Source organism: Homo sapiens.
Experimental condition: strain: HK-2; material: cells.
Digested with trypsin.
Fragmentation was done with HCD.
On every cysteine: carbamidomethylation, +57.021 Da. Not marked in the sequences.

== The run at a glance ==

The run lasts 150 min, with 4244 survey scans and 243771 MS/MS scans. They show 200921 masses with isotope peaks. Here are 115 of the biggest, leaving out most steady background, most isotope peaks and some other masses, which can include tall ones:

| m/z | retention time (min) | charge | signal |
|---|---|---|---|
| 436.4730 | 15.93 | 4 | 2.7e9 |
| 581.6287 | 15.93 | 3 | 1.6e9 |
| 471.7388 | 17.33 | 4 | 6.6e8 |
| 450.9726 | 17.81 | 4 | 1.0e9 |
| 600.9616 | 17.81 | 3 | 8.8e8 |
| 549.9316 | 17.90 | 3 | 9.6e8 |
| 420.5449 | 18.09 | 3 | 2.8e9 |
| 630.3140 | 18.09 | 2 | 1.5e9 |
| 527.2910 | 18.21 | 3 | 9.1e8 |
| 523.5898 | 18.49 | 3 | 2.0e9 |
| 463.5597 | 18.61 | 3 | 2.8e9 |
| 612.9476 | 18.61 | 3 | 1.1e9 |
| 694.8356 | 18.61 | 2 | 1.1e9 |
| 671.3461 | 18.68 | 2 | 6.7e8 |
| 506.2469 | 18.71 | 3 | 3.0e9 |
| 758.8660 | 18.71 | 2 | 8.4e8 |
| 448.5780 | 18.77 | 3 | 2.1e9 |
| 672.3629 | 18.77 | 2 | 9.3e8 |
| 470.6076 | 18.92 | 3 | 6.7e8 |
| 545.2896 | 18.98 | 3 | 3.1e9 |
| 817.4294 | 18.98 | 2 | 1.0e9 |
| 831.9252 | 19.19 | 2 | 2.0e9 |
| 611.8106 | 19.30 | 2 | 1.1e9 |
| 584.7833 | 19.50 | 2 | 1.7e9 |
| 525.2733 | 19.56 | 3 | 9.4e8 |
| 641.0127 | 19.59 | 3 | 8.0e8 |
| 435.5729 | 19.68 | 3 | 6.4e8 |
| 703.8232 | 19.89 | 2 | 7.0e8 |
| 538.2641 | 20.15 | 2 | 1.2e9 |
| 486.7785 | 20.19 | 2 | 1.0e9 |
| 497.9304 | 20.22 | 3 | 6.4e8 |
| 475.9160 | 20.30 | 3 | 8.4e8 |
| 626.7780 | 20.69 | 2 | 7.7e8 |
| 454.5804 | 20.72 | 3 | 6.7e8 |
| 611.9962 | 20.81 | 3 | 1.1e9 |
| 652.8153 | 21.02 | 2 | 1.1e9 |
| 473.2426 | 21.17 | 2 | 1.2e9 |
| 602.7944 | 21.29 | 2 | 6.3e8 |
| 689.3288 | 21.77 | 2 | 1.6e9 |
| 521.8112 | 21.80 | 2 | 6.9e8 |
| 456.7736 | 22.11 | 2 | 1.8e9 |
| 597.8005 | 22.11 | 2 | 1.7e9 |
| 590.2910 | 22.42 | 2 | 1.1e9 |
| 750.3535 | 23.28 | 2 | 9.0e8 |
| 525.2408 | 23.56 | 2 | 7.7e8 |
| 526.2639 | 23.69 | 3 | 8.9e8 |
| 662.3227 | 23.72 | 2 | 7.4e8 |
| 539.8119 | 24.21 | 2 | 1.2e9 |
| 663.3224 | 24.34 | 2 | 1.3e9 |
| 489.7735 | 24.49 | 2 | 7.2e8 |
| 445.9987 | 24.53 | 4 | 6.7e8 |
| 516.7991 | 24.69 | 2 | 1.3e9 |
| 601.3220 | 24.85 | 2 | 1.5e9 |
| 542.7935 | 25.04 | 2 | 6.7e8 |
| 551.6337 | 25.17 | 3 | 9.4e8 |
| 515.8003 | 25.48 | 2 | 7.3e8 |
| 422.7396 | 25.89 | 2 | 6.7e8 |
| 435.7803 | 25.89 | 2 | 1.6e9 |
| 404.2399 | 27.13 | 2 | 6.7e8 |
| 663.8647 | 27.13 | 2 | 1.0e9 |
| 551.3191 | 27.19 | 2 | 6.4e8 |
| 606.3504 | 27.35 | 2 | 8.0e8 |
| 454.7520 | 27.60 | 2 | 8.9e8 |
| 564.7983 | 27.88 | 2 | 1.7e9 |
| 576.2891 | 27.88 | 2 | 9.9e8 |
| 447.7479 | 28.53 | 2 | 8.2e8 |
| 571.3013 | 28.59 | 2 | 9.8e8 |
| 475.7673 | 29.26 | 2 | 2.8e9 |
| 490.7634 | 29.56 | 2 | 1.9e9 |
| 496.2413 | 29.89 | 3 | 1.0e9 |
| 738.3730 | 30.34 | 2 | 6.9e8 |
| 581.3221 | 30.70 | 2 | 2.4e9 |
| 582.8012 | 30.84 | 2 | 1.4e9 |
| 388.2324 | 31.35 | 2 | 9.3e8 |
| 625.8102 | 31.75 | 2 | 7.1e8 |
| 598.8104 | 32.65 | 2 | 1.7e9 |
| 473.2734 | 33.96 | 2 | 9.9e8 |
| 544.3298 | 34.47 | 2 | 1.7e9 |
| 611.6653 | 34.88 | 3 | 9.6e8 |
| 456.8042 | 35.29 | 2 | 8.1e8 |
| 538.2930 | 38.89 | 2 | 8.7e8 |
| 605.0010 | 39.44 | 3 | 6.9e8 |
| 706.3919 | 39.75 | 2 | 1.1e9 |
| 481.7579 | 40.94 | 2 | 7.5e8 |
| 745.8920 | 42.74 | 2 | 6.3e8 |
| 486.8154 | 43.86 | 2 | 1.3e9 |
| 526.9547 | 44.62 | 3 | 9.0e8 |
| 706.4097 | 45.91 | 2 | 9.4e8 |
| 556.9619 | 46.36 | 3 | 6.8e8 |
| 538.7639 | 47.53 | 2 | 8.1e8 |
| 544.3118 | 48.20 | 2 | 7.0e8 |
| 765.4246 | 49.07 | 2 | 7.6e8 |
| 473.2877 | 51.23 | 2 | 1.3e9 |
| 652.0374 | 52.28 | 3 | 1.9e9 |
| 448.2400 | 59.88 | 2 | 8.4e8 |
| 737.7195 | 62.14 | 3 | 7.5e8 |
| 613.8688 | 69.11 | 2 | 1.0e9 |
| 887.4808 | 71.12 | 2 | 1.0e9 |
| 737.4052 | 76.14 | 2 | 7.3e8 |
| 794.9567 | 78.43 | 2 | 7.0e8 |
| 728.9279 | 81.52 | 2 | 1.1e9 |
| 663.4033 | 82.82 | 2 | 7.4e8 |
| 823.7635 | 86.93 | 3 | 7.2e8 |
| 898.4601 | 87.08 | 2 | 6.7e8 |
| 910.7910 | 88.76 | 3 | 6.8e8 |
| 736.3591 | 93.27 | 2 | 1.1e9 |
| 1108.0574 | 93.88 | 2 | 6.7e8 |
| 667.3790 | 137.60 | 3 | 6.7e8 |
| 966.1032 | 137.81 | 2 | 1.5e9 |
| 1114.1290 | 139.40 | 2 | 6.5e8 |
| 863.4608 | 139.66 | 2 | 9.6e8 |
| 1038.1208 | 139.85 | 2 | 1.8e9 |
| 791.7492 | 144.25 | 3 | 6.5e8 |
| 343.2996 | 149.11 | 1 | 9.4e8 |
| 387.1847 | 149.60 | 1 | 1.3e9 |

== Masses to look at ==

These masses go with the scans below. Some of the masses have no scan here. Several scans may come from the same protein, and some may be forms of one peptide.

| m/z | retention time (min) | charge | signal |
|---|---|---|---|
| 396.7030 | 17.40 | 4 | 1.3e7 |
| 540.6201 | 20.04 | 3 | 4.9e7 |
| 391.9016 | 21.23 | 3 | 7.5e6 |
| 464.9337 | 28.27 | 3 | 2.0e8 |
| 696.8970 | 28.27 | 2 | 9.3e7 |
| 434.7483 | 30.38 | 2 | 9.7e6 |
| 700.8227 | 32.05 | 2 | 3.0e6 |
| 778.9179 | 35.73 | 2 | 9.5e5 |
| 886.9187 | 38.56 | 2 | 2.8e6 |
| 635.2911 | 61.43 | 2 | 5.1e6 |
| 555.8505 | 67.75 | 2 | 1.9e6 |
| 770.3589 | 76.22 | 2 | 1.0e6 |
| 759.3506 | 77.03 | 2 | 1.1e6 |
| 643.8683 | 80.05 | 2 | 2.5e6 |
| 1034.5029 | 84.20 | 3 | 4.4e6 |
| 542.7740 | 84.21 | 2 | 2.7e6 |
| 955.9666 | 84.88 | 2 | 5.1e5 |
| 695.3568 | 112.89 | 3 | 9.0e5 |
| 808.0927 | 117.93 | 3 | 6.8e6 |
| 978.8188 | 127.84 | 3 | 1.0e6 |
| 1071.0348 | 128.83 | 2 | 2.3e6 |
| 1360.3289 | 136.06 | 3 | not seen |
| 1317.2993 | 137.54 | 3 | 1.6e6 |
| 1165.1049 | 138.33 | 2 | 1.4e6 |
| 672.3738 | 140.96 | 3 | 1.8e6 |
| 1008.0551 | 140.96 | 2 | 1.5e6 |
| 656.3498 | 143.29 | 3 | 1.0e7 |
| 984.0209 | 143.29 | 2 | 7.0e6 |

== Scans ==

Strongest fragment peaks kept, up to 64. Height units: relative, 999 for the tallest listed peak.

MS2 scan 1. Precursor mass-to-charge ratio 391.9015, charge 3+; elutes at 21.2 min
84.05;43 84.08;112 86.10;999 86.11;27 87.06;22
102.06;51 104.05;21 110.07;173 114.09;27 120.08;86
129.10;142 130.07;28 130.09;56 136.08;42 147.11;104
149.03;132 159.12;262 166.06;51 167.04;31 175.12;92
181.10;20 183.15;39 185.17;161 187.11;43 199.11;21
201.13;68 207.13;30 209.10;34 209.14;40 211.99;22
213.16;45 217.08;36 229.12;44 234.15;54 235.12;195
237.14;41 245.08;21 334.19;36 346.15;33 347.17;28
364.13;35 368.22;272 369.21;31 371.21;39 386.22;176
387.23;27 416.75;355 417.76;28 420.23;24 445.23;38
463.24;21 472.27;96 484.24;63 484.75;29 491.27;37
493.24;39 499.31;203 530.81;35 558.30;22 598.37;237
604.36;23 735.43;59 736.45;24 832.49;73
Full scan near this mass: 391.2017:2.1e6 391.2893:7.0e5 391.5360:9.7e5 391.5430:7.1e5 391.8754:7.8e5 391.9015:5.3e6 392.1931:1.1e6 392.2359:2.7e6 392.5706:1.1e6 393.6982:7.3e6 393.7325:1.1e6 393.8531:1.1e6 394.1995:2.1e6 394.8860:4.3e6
Candidate peptides:
* IVEPHVIPNR, 99%
Protein: RNA helicase aquarius (AQR, O60306)
Annotated peaks:
Imm-E-H2O: 84.05
Imm-L/I: 86.10
Imm-N: 87.06
Imm-E: 102.06
Imm-H: 110.07
y1: 175.12
a2: 185.17
internal VE-CO: 201.13
internal PH-CO: 207.13
internal HV-CO: 209.14
b2: 213.16
internal VE: 229.12
internal PH: 235.12
internal HV: 237.14
internal PHV: 334.19
y6++: 368.22
y3: 386.22
y7++: 416.75
internal VEPH: 463.24
y8-H2O++: 472.27
y4: 499.31
y9++: 530.81
b5-H2O: 558.30
y5: 598.37
y6: 735.43
y7: 832.49

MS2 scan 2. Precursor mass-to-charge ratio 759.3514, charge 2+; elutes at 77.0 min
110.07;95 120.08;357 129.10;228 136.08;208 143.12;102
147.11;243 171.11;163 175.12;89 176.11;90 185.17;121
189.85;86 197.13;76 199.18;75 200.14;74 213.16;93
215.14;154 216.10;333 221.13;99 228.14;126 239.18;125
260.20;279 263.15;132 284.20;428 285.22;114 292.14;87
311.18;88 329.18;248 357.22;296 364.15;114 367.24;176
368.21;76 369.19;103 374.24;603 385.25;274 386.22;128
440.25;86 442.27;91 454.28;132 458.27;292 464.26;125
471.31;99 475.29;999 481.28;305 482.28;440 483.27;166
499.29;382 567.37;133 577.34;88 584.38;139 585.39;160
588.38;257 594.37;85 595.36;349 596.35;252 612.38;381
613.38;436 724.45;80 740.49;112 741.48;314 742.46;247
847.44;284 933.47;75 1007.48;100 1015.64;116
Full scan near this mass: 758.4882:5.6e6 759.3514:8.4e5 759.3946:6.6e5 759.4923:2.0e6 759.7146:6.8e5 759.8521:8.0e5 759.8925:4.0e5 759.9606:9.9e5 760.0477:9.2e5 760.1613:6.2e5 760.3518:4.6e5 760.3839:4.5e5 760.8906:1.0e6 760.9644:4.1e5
Candidate peptides:
* FTDFCPDNLFNK, 40%
Protein: Syntaxin-binding protein 3 (STXBP3, O00186), if the peptide is right
Annotated peaks:
Imm-F: 120.08
y1-H2O: 129.10
y1: 147.11
a2: 221.13
b3: 364.15
y7: 847.44
y8: 1007.48

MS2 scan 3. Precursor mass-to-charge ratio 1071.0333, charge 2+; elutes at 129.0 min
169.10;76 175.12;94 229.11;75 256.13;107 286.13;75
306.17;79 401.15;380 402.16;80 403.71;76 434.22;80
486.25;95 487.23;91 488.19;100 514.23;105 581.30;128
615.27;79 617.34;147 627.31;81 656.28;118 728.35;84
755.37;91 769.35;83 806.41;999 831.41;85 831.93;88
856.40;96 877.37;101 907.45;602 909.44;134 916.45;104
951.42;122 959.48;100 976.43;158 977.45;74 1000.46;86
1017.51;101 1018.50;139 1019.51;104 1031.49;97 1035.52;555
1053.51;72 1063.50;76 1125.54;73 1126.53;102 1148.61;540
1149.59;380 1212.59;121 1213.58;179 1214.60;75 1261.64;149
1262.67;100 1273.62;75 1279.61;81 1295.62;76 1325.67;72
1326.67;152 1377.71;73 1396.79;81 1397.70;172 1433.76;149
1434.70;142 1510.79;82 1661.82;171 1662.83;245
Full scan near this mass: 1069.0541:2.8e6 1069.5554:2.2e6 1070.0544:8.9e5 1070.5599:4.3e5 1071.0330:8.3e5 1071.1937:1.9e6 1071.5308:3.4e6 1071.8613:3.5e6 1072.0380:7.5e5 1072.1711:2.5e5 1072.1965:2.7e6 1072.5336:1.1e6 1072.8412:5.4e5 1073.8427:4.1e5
Candidate peptides:
* LEMYGIRFHMASDREGTK, 60%
Protein: FERM, ARHGEF and pleckstrin domain-containing protein 2 (FARP2, O94887), if the peptide is right
Annotated peaks:
y4: 434.22
y9-H2O: 976.43
y9-NH3: 977.45
y12: 1434.70

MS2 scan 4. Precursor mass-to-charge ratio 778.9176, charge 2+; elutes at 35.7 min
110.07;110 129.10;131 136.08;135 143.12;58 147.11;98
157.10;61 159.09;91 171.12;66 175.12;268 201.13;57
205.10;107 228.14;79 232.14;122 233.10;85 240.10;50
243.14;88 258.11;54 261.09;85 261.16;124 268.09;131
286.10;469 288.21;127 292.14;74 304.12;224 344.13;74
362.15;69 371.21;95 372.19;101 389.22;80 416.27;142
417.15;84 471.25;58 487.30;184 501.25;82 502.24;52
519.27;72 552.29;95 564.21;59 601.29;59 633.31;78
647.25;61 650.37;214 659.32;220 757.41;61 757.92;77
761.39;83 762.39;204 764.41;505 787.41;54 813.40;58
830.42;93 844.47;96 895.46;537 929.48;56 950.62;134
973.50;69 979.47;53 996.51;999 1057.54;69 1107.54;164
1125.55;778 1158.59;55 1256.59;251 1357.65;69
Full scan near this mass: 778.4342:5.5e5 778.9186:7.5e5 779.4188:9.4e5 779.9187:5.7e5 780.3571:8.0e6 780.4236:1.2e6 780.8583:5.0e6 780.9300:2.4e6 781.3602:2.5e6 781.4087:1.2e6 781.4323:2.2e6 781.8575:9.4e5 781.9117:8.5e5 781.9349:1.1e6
Candidate peptides:
* GIDLTQVK(carb)GTGPDGR, 40%
Protein: Dihydrolipoyllysine-residue acetyltransferase component of pyruvate dehydrogenase complex, mitochondrial (DLAT, P10515), if the peptide is right
Annotated peaks:
a2: 143.12
b2: 171.12
y1: 175.12
y2: 232.14
y5: 501.25
y7: 659.32
y8-NH3: 813.40
y8: 830.42
y9: 929.48
y10: 1057.54
y11: 1158.59

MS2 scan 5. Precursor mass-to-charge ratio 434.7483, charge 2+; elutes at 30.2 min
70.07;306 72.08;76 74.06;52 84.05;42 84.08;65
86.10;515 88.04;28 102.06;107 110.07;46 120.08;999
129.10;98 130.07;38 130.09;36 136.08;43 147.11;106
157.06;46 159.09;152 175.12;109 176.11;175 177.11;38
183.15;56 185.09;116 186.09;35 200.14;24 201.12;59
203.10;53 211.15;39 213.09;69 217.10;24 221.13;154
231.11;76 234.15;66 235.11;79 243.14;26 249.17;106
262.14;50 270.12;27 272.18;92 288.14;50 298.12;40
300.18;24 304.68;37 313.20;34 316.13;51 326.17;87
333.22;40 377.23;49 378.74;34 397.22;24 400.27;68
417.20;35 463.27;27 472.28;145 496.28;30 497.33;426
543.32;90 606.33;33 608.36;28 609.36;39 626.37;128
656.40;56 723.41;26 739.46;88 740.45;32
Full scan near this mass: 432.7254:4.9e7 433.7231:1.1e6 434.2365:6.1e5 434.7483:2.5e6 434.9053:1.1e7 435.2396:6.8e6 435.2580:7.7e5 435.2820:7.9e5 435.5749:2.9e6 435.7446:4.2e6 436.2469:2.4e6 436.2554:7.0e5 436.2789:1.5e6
Candidate peptides:
* DPLAPLDK, 85%
Protein: Alcohol dehydrogenase class-3 (ADH5, P11766)
Annotated peaks:
Imm-P: 70.07
Imm-K-NH3: 84.08
Imm-L/I: 86.10
a1: 88.04
y1-H2O: 129.10
y1-NH3: 130.09
y1: 147.11
a2: 185.09
b2: 213.09
y2: 262.14
b3: 326.17
y7++: 377.23
b4: 397.22
y4: 472.28
y5: 543.32
y6: 656.40

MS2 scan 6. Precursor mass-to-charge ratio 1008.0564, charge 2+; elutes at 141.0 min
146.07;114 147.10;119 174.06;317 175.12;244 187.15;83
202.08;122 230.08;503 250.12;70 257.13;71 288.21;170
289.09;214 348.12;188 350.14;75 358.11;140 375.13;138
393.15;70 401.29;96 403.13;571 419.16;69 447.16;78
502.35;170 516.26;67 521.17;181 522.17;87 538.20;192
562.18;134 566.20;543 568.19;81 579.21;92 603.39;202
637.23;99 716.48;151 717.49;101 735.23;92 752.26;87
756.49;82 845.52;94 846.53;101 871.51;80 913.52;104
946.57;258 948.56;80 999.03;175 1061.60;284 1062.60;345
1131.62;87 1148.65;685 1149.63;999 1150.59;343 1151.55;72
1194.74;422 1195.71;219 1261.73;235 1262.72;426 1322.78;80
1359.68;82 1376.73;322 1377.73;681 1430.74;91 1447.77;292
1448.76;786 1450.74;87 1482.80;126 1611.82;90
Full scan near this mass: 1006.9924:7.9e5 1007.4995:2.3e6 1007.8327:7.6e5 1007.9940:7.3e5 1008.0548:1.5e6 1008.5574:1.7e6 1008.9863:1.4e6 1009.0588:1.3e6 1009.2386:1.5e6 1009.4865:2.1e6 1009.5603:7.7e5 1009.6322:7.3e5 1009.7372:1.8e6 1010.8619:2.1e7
Candidate peptides:
* QQYLCQPLLDAVLANIR, 90%
Protein: Mediator of RNA polymerase II transcription subunit 15 (MED15, Q96RN5)
Annotated peaks:
y1: 175.12
b2: 257.13
y2: 288.21
y8: 871.51
y11: 1194.74
y12: 1322.78

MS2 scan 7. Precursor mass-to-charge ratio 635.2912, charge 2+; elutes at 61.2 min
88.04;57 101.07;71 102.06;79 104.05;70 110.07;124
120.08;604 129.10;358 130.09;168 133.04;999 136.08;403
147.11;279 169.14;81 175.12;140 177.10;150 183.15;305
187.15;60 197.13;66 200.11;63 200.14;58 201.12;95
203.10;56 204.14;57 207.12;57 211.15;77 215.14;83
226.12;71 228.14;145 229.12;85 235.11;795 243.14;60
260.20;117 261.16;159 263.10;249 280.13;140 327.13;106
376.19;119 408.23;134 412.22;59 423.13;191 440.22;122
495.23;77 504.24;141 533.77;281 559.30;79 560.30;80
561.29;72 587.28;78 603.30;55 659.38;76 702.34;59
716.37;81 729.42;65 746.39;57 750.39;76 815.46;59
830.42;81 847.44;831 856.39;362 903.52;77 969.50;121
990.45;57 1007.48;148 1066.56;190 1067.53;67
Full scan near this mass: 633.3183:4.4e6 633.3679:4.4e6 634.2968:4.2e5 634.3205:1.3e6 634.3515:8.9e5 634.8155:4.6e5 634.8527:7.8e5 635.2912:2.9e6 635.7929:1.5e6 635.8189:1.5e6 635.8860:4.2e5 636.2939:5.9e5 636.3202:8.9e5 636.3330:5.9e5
Candidate peptides:
* DFCPDNLFNK, 99%
Protein: Syntaxin-binding protein 3 (STXBP3, O00186)
Annotated peaks:
a1: 88.04
Imm-F: 120.08
y1-H2O: 129.10
y1-NH3: 130.09
Imm-C(cam): 133.04
y1: 147.11
a2: 235.11
y2: 261.16
b2: 263.10
internal PDN: 327.13
y3: 408.23
b3: 423.13
internal PDNL: 440.22
y8-H2O++: 495.23
y8++: 504.24
y6: 750.39
y7-NH3: 830.42
y7: 847.44
y8-NH3: 990.45
y8: 1007.48

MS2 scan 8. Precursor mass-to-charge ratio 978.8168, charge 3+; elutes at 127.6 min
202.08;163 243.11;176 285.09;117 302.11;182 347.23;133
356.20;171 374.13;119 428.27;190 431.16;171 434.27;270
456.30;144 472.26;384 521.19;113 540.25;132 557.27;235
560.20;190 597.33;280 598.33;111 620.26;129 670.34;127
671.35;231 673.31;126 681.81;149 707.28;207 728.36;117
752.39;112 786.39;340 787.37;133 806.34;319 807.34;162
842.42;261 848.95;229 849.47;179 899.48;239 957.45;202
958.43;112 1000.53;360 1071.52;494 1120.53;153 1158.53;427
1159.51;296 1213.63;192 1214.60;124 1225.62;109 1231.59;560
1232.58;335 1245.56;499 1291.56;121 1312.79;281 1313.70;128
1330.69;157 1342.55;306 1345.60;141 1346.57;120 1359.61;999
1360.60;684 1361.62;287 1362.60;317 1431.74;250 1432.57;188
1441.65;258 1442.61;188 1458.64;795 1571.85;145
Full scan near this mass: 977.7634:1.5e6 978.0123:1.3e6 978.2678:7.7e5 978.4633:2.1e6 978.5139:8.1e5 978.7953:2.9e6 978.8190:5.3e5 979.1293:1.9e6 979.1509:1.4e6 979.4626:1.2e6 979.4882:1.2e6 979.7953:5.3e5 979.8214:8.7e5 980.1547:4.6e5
Candidate peptides:
* GKDAIMETMADQIVTVCATLDENPGVR, 60%
Protein: Syntaxin-binding protein 3 (STXBP3, O00186), if the peptide is right
Annotated peaks:
y4: 428.27
y6: 671.35
b14++: 752.39
y7: 786.39
y8: 899.48
y9: 1000.53
y11: 1231.59
b23-NH3++: 1245.56
b12: 1291.56
y12: 1330.69

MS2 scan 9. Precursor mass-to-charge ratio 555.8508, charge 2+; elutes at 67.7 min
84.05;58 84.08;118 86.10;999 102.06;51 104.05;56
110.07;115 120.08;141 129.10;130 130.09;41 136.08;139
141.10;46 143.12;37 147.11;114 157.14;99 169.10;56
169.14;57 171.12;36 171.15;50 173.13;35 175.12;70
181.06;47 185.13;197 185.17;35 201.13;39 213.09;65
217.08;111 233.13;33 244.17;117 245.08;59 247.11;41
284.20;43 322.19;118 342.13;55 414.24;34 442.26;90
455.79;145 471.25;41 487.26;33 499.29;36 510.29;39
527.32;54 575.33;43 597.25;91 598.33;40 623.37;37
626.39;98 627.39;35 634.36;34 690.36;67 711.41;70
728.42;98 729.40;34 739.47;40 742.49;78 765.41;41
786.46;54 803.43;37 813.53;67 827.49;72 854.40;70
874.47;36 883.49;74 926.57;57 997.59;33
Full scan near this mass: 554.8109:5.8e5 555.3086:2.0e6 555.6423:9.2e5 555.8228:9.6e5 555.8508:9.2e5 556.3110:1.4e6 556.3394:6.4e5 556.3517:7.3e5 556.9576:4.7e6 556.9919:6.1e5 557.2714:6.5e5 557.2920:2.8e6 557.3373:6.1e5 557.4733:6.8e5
Candidate peptides:
* IAVVLEEIPK, 99%
Protein: Syntaxin-binding protein 3 (STXBP3, O00186)
Annotated peaks:
Imm-E-H2O: 84.05
Imm-K-NH3: 84.08
Imm-L/I: 86.10
Imm-E: 102.06
y1-H2O: 129.10
y1-NH3: 130.09
y1: 147.11
a2: 157.14
b2: 185.13
y2: 244.17
b3: 284.20
y7++: 414.24
internal VLEE: 471.25
y9++: 499.29
y6: 728.42
y7: 827.49
y8: 926.57
y9: 997.59

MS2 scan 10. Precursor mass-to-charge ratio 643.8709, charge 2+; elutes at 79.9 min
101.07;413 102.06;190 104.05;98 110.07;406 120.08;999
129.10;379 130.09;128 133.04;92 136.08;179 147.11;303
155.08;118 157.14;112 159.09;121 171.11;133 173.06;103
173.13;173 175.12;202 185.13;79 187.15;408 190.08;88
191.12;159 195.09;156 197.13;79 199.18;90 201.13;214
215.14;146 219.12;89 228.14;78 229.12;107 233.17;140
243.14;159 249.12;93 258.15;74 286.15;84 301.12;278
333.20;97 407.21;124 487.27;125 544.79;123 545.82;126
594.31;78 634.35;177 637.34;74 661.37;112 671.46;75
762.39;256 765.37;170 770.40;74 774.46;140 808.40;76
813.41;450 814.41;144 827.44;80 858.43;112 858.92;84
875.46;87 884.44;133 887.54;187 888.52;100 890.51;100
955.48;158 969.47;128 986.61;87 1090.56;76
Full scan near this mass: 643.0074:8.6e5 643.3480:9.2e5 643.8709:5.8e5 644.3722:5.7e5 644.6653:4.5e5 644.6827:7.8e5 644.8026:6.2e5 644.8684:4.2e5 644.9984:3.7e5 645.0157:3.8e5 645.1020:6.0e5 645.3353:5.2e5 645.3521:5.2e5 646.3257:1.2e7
Candidate peptides:
* DGQVLLTQVWK, 90%
Protein: FERM, ARHGEF and pleckstrin domain-containing protein 2 (FARP2, O94887)
Annotated peaks:
Imm-Q: 101.07
y1-H2O: 129.10
y1-NH3: 130.09
y1: 147.11
Imm-W: 159.09
b2: 173.06
b3: 301.12
y2: 333.20
y5: 661.37
y6: 774.46
y7: 887.54
y8: 986.61

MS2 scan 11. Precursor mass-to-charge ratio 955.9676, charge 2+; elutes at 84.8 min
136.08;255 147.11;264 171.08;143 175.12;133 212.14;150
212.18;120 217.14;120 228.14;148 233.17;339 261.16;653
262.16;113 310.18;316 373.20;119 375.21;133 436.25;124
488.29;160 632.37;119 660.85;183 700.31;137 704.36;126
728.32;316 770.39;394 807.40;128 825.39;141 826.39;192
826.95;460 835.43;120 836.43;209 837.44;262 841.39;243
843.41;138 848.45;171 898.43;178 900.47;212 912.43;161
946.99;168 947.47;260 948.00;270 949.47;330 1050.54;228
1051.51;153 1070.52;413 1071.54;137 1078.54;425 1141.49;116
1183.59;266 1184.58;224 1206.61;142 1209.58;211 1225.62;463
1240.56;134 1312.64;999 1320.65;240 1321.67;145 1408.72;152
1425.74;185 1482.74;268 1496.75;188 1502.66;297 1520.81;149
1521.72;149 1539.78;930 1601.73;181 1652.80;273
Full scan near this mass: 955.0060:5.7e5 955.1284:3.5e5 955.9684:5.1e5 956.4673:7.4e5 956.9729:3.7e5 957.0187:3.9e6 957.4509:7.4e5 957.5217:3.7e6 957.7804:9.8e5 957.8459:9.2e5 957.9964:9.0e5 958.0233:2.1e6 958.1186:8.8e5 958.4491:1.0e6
Candidate peptides:
* DGSMSLHLGNEVFDVYK, 99%
Protein: RNA polymerase-associated protein LEO1 (LEO1, Q8WVC0)
Annotated peaks:
Imm-Y: 136.08
y1: 147.11
y2: 310.18
b8: 841.39
y16++: 898.43
y9: 1070.52
b11: 1141.49
y10: 1183.59
b12: 1240.56
y11: 1320.65
b14: 1502.66
b15: 1601.73

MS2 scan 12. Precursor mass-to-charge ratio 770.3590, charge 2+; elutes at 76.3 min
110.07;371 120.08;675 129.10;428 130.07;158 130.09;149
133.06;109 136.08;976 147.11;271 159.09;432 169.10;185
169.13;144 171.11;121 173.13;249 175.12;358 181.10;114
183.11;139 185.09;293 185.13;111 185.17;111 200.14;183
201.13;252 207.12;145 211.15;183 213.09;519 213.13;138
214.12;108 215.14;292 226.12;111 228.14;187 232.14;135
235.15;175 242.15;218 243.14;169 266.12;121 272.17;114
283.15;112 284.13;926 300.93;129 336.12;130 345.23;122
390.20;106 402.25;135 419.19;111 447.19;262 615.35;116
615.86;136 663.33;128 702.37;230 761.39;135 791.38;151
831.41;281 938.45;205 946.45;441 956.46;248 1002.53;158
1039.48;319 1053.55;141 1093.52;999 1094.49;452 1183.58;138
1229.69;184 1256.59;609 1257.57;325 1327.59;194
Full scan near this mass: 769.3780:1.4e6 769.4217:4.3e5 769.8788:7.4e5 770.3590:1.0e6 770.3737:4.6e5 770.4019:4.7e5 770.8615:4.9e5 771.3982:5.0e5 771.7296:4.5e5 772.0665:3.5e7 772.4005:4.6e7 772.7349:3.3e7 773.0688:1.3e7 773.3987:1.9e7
Candidate peptides:
* DPAYFDENWLNR, 99%
Protein: Protein Hook homolog 3 (HOOK3, Q86VS8)
Annotated peaks:
Imm-F: 120.08
Imm-Y: 136.08
Imm-W: 159.09
internal PA: 169.10
y1: 175.12
a2: 185.09
internal LN-CO: 200.14
b2: 213.09
internal LN: 228.14
b3-H2O: 266.12
b3: 284.13
y3: 402.25
a4: 419.19
b4: 447.19
y5: 702.37
y6: 831.41
y7: 946.45
y8: 1093.52
y9: 1256.59
y10: 1327.59

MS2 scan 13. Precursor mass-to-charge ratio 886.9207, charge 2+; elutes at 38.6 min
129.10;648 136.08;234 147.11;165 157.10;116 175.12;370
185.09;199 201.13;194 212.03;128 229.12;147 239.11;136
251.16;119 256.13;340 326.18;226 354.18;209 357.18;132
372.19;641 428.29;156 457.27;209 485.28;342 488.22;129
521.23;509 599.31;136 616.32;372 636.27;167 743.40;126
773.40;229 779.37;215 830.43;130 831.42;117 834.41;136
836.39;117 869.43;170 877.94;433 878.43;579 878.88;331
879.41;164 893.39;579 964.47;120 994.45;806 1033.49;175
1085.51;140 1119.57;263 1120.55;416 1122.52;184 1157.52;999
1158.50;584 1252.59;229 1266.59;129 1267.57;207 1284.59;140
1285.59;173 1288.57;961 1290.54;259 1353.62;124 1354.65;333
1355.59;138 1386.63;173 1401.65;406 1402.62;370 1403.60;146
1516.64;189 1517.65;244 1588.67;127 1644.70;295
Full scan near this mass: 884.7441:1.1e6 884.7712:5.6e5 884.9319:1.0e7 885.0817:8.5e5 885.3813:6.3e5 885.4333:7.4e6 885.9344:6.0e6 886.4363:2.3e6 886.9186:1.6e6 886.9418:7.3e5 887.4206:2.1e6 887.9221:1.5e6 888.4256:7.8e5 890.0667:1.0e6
Candidate peptides:
* KGADIMYTGTVDCWR, 99%
Protein: ADP/ATP translocase 3 (SLC25A6, P12236) (or a close relative)
Annotated peaks:
Imm-Y: 136.08
y1: 175.12
internal TV: 201.13
internal DI: 229.12
b4-H2O: 354.18
internal GADI: 357.18
b4: 372.19
b5: 485.28
y3: 521.23
b6: 616.32
y4: 636.27
b7: 779.37
y6: 836.39
y7: 893.39
y8: 994.45
b11-H2O: 1119.57
b11-NH3: 1120.55
y9: 1157.52
b12: 1252.59
y10: 1288.57
y11: 1401.65
y12: 1516.64
y12 13C: 1517.65
y14: 1644.70

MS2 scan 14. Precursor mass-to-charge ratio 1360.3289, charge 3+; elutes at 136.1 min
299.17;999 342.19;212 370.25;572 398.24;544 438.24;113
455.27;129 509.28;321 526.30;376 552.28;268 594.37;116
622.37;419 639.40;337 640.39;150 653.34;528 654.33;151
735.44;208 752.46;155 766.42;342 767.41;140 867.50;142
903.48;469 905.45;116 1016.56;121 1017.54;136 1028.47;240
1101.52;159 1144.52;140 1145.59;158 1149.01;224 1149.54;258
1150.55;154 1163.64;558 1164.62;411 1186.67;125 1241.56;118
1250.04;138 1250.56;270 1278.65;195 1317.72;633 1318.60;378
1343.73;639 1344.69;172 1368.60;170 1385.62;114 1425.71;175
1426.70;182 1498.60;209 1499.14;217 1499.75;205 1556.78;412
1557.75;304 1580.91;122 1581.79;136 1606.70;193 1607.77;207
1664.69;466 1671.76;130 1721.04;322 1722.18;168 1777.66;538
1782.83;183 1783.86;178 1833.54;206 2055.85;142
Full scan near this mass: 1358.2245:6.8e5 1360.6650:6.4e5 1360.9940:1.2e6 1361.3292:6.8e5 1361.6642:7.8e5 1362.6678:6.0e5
Candidate peptides:
* LANVQLLDTDGGFVHSDGAISCHDMFDFLHLTGGGYAK, 99%
Protein: Platelet-activating factor acetylhydrolase IB subunit alpha2 (PAFAH1B2, P68402)
Annotated peaks:
b3: 299.17
a4: 370.25
b4: 398.24
y4: 438.24
b5-NH3: 509.28
b5: 526.30
y6: 552.28
b6-NH3: 622.37
b6: 639.40
y7: 653.34
b7-NH3: 735.44
b7: 752.46
y8: 766.42
b8: 867.50
y9: 903.48
y10: 1016.56
y18++: 1028.47
y21++: 1149.01
y11: 1163.64
y23-NH3++: 1241.56
y23++: 1250.04
y12: 1278.65
y24++: 1318.60
b13: 1344.69
y13: 1425.71
b14-NH3: 1426.70
y14: 1556.78
y30++: 1606.70
y15: 1671.76
b17: 1782.83
b33-H2O++: 1783.86

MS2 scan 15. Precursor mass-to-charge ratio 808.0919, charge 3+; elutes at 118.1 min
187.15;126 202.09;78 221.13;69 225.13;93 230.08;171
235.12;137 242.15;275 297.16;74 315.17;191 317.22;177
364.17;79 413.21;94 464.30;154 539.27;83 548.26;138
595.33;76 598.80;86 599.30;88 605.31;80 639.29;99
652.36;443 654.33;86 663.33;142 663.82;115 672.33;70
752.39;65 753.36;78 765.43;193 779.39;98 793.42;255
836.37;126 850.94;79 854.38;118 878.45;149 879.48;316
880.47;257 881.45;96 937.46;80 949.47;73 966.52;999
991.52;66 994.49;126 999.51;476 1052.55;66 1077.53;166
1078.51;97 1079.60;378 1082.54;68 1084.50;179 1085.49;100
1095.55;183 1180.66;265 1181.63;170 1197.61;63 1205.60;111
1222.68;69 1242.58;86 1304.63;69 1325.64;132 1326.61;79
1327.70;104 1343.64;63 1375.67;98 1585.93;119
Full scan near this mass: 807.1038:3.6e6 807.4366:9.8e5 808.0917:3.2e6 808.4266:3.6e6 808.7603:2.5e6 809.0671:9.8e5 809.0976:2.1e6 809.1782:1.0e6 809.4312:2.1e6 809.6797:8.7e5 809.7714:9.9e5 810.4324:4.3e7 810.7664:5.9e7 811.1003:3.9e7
Candidate peptides:
* LQPHEFQGGTFTISNLGMFGIK, 99%
Protein: Dihydrolipoyllysine-residue acetyltransferase component of pyruvate dehydrogenase complex, mitochondrial (DLAT, P10515)
Annotated peaks:
internal SN: 202.09
b2-NH3: 225.13
internal PH: 235.12
b2: 242.15
internal ISN-H2O: 297.16
internal ISN: 315.17
y3: 317.22
internal PHE: 364.17
y4: 464.30
b10-H2O++: 539.27
b10++: 548.26
y5: 595.33
b5: 605.31
internal PHEFQ: 639.29
y6: 652.36
b12-H2O++: 663.33
b12-NH3++: 663.82
b12++: 672.33
b6: 752.39
y7: 765.43
y8: 879.48
b8: 937.46
y9-NH3: 949.47
y9: 966.52
b9: 994.49
b10-H2O: 1077.53
b10-NH3: 1078.51
y10: 1079.60
y20-NH3++: 1082.54
b10: 1095.55
y11: 1180.66
b11: 1242.58
b12-H2O: 1325.64
b12-NH3: 1326.61
y12: 1327.70
b12: 1343.64

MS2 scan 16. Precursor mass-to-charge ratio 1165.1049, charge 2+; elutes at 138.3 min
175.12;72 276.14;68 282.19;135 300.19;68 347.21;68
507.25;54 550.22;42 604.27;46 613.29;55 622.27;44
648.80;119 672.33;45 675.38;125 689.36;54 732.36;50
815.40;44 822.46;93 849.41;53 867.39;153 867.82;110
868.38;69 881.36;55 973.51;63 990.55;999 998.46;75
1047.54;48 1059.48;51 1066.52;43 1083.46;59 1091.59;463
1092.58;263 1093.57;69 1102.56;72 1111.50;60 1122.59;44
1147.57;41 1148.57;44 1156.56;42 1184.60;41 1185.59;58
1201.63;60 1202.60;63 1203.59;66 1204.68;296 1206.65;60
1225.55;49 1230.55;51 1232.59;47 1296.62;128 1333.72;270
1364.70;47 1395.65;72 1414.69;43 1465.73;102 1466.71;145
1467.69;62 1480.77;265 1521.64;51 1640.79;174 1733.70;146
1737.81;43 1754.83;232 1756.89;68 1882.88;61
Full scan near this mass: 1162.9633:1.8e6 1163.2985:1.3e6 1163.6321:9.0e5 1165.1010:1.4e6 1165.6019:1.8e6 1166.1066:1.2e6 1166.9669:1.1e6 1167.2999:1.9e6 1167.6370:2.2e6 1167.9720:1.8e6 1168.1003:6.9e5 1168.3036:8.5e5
Candidate peptides:
* VSLFQNCFELTPAFSQLTAR, 99%
Protein: RNA helicase aquarius (AQR, O60306)
Annotated peaks:
y1: 175.12
internal FQ: 276.14
b3-H2O: 282.19
b3: 300.19
y3: 347.21
b6-NH3: 672.33
y6: 675.38
b6: 689.36
y7: 822.46
b7: 849.41
y9-NH3: 973.51
y9: 990.55
y10: 1091.59
precursor-NH3++: 1156.56
y11: 1204.68
y12: 1333.72
y13: 1480.77
y14: 1640.79
y15-NH3: 1737.81
y15: 1754.83
y16: 1882.88

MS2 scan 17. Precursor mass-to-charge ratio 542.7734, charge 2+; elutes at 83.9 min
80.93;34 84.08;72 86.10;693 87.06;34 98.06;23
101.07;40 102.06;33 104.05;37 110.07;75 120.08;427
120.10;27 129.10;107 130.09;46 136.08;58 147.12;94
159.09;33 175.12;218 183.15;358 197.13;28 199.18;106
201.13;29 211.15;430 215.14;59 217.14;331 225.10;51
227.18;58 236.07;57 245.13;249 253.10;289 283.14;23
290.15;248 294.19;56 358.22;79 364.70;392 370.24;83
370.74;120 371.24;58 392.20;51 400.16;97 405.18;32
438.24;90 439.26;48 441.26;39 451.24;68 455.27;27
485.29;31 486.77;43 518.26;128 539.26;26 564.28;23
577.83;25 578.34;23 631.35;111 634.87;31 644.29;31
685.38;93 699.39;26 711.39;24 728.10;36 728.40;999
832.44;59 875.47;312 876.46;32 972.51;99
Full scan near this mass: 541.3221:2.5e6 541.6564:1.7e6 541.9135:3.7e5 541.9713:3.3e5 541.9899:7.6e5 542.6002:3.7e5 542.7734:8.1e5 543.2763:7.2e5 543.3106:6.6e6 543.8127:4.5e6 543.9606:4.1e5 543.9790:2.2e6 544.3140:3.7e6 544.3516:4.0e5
Candidate peptides:
* DHFPFFFK, 60%
Protein: RNA helicase aquarius (AQR, O60306), if the peptide is right
Annotated peaks:
Imm-K-NH3: 84.08
Imm-H: 110.07
Imm-F: 120.08
y1-H2O: 129.10
y1-NH3: 130.09
y1: 147.12
a2: 225.10
b2: 253.10
y2: 294.19
b3: 400.16
y3: 441.26
b5: 644.29
y5: 685.38
y6: 832.44

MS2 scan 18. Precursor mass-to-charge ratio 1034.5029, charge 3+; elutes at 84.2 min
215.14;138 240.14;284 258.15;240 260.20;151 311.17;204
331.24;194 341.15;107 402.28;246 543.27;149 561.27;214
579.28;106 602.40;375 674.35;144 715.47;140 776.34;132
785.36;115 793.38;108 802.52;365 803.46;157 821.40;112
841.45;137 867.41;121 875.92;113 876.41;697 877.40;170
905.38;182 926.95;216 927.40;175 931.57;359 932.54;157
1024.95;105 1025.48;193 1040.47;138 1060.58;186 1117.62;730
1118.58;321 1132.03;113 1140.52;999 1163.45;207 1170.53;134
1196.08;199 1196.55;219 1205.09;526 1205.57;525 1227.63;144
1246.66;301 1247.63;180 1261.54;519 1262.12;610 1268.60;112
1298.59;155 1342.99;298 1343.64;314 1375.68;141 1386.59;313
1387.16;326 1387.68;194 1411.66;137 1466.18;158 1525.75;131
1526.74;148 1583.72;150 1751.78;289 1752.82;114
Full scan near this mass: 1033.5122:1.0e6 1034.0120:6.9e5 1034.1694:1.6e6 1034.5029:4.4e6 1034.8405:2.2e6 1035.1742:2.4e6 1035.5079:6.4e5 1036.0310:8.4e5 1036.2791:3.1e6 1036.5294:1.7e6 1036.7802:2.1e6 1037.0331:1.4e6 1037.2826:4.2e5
Candidate peptides: no peptide assigned

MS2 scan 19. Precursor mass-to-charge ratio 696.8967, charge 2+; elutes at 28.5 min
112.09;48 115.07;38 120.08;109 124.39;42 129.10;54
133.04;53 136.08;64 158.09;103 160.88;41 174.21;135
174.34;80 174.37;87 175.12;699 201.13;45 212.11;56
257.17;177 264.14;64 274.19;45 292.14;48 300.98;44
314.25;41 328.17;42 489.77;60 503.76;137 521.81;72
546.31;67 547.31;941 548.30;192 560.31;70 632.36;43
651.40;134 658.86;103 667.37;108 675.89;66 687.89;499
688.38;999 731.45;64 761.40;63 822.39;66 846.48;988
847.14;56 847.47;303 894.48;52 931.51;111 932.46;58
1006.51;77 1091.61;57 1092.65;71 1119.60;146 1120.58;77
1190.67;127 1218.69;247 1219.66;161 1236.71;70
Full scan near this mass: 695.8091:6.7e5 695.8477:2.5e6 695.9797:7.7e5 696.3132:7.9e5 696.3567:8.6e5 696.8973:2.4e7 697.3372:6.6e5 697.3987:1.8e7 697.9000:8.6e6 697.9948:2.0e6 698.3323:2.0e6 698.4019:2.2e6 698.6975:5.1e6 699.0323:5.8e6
Candidate peptides:
* QYK(me3)GIVDCIVR, 90%
Protein: ADP/ATP translocase 3 (SLC25A6, P12236)
Annotated peaks:
Imm-R-NH3: 112.09
Imm-C(cam): 133.04
Imm-Y: 136.08
y1-NH3: 158.09
y1: 175.12
y2-NH3: 257.17
a2: 264.14
y2: 274.19
b8++: 503.76
y4: 547.31
b9++: 560.31
precursor-H2O++: 687.89
precursor-NH3++: 688.38
b6: 731.45
y6: 761.40
b7: 846.48
y8: 931.51
b8: 1006.51
a9: 1091.61
b9: 1119.60

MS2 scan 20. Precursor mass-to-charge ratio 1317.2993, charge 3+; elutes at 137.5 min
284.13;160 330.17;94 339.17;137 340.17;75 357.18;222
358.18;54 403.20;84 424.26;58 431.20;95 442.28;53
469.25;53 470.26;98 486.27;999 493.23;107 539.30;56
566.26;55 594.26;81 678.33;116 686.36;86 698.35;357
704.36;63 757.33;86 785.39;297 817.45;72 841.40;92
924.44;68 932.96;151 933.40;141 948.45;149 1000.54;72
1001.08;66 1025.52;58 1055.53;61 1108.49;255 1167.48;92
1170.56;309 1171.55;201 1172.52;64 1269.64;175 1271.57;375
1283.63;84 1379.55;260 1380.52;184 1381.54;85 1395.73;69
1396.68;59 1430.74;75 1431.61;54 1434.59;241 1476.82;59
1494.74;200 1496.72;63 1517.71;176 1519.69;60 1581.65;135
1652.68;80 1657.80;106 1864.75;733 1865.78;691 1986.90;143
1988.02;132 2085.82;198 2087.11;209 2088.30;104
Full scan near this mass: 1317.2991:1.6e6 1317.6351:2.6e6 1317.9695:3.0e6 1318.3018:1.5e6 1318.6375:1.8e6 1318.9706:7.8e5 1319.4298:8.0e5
Candidate peptides:
* EINISFIPHESQVYTLDVPDAFYYCYSPDPGNAK, 90%
Protein: Syntaxin-binding protein 3 (STXBP3, O00186)
Annotated peaks:
internal PDA: 284.13
internal TLD: 330.17
b3-H2O: 339.17
internal PGNA: 340.17
b3: 357.18
internal PDAF: 431.20
y5-NH3: 469.25
b4: 470.26
y5: 486.27
internal YTLD: 493.23
b5-H2O: 539.30
internal PDAFY: 594.26
b6-H2O: 686.36
y7: 698.35
b6: 704.36
internal PDAFYY: 757.33
y8: 785.39
b7: 817.45
y9: 948.45
y10: 1108.49
y11: 1271.57
y12: 1434.59
b13: 1494.74
y13: 1581.65
y14: 1652.68
b14: 1657.80

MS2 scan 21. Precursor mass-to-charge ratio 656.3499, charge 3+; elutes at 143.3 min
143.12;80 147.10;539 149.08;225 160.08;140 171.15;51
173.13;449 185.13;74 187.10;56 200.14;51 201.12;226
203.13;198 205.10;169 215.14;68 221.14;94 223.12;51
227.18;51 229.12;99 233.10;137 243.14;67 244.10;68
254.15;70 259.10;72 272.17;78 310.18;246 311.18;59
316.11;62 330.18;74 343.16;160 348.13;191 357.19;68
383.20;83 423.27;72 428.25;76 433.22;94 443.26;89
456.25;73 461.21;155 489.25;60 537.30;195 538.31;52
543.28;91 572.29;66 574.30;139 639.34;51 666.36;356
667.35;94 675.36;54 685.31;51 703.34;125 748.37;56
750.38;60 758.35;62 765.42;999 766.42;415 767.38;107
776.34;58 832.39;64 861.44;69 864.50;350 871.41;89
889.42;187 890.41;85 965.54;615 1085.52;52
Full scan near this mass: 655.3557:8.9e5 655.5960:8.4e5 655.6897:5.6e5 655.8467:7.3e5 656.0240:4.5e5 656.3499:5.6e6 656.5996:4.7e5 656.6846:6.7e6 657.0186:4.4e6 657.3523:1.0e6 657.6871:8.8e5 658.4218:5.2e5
Candidate peptides:
* MTDLLEEGITVVENIYK, 99%
Protein: Syntaxin-binding protein 3 (STXBP3, O00186)
Annotated peaks:
a2: 205.10
b2: 233.10
y2: 310.18
internal VEN: 343.16
b3: 348.13
y3: 423.27
a4: 433.22
internal VENI: 456.25
b4: 461.21
y4: 537.30
b5: 574.30
y5: 666.36
b6-H2O: 685.31
b6: 703.34
y6: 765.42
b7: 832.39
y7: 864.50
b8-H2O: 871.41
b8: 889.42
y8: 965.54
b10-H2O: 1085.52

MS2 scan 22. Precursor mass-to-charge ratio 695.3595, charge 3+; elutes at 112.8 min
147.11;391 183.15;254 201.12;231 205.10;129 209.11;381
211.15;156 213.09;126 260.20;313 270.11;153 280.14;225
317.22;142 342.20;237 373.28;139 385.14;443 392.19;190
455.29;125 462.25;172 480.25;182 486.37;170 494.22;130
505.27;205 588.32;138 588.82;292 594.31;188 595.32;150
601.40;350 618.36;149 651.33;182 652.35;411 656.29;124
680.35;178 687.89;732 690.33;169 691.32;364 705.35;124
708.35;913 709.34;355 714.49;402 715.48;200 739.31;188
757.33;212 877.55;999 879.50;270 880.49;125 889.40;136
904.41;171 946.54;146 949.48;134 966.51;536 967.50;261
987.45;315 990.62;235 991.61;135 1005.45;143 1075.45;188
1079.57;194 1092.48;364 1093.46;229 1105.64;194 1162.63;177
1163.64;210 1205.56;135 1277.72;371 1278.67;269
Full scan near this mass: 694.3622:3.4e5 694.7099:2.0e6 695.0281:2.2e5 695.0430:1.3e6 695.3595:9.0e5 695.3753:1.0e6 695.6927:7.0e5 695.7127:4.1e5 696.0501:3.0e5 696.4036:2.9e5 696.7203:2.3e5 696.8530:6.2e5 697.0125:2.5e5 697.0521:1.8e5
Relative to scan 15, the neutral mass is about 338.20 Da lighter. The peaks in common include scan 15's y3, y5, y6 and y9. Moved by the same mass: scan 15's b9 to 656.29 (b6 here), b10 to 757.33 (b7 here), b12 to 1005.45 (b9 here).
Candidate peptides:
* HEFQGGTFTISNLGMFGIK, 99%
Protein: Dihydrolipoyllysine-residue acetyltransferase component of pyruvate dehydrogenase complex, mitochondrial (DLAT, P10515)
Annotated peaks:
y1: 147.11
y2: 260.20
y3: 317.22
b9-H2O++: 494.22
y5: 595.32
y6: 652.35
b6: 656.29
b13-NH3++: 708.35
b7-H2O: 739.31
b7: 757.33
b8: 904.41
y9-NH3: 949.48
y9: 966.51
b9-H2O: 987.45
b9: 1005.45
y11-H2O: 1162.63
y11-NH3: 1163.64
b11: 1205.56

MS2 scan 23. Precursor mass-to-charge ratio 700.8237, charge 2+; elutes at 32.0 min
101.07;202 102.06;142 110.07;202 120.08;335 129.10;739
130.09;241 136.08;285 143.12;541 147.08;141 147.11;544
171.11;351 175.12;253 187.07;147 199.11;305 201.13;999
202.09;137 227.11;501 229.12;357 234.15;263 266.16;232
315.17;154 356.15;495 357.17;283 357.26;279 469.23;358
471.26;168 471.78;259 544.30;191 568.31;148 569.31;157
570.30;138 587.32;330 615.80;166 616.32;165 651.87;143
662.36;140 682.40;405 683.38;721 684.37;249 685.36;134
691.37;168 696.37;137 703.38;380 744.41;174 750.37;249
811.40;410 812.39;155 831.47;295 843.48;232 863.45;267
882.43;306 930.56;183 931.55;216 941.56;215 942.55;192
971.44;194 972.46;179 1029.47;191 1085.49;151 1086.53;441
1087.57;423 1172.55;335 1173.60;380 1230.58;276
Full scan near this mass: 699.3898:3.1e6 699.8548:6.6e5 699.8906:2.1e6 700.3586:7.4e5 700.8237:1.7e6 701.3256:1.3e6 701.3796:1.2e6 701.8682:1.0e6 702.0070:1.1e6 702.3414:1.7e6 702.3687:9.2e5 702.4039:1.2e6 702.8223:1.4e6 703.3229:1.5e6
Candidate peptides:
* DISGGCGAMYEIK, 85%
Protein: BolA-like protein 3 (BOLA3, Q53S33)
Annotated peaks:
Imm-E: 102.06
y1-H2O: 129.10
y1-NH3: 130.09
Imm-Y: 136.08
y1: 147.11
a2: 201.13
b2: 229.12
y7: 811.40
y8: 971.44
y10: 1085.49

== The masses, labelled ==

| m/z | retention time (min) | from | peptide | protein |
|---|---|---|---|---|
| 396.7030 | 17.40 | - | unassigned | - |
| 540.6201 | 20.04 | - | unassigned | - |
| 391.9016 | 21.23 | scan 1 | IVEPHVIPNR | AQR |
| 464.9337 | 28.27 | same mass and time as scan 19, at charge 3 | QYK(me3)GIVDCIVR | SLC25A6 |
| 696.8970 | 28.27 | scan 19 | QYK(me3)GIVDCIVR | SLC25A6 |
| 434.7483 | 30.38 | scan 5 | DPLAPLDK | ADH5 |
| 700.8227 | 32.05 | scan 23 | DISGGCGAMYEIK | BOLA3 |
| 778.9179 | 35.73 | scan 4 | GIDLTQVK(carb)GTGPDGR (only a guess) | DLAT, if the peptide is right |
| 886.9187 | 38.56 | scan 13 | KGADIMYTGTVDCWR | SLC25A6 (or a close relative) |
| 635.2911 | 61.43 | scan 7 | DFCPDNLFNK | STXBP3 |
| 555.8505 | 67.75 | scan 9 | IAVVLEEIPK | STXBP3 |
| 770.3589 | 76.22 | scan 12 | DPAYFDENWLNR | HOOK3 |
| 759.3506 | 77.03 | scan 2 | FTDFCPDNLFNK (only a guess) | STXBP3, if the peptide is right |
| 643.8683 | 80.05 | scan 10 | DGQVLLTQVWK | FARP2 |
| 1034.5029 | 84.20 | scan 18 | unassigned | - |
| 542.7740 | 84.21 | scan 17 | DHFPFFFK (uncertain) | AQR, if the peptide is right |
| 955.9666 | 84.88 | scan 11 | DGSMSLHLGNEVFDVYK | LEO1 |
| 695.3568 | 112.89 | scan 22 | HEFQGGTFTISNLGMFGIK | DLAT |
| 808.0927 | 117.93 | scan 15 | LQPHEFQGGTFTISNLGMFGIK | DLAT |
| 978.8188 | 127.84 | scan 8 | GKDAIMETMADQIVTVCATLDENPGVR (uncertain) | STXBP3, if the peptide is right |
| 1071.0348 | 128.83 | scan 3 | LEMYGIRFHMASDREGTK (uncertain) | FARP2, if the peptide is right |
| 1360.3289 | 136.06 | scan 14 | LANVQLLDTDGGFVHSDGAISCHDMFDFLHLTGGGYAK | PAFAH1B2 |
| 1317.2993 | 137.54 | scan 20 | EINISFIPHESQVYTLDVPDAFYYCYSPDPGNAK | STXBP3 |
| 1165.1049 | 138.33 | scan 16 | VSLFQNCFELTPAFSQLTAR | AQR |
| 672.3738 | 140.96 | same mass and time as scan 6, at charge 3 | QQYLCQPLLDAVLANIR | MED15 |
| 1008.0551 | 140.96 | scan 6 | QQYLCQPLLDAVLANIR | MED15 |
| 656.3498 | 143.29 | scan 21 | MTDLLEEGITVVENIYK | STXBP3 |
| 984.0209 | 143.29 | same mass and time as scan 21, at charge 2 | MTDLLEEGITVVENIYK | STXBP3 |

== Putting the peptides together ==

- Scans 1 and 16: 2 peptides of RNA helicase aquarius (AQR, O60306). These scans cover residues 778-787 and 1307-1326 of its 1485 residues. Scan 17 may belong here too.
- Scans 7, 9, 20 and 21: 4 peptides of Syntaxin-binding protein 3 (STXBP3, O00186). These scans cover residues 51-67, 112-121, 135-168 and 297-306 of its 592 residues. Scans 2 and 8 may belong here too.
- Scans 13 and 19: 2 peptides of ADP/ATP translocase 3 (SLC25A6, P12236). These scans cover residues 50-60 and 245-259 of its 298 residues. 1 of the peptides could also come from a close relative.
- Scans 15 and 22: 2 peptides of Dihydrolipoyllysine-residue acetyltransferase component of pyruvate dehydrogenase complex, mitochondrial (DLAT, P10515). These scans cover residues 553-574 of its 647 residues. Scan 4 may belong here too.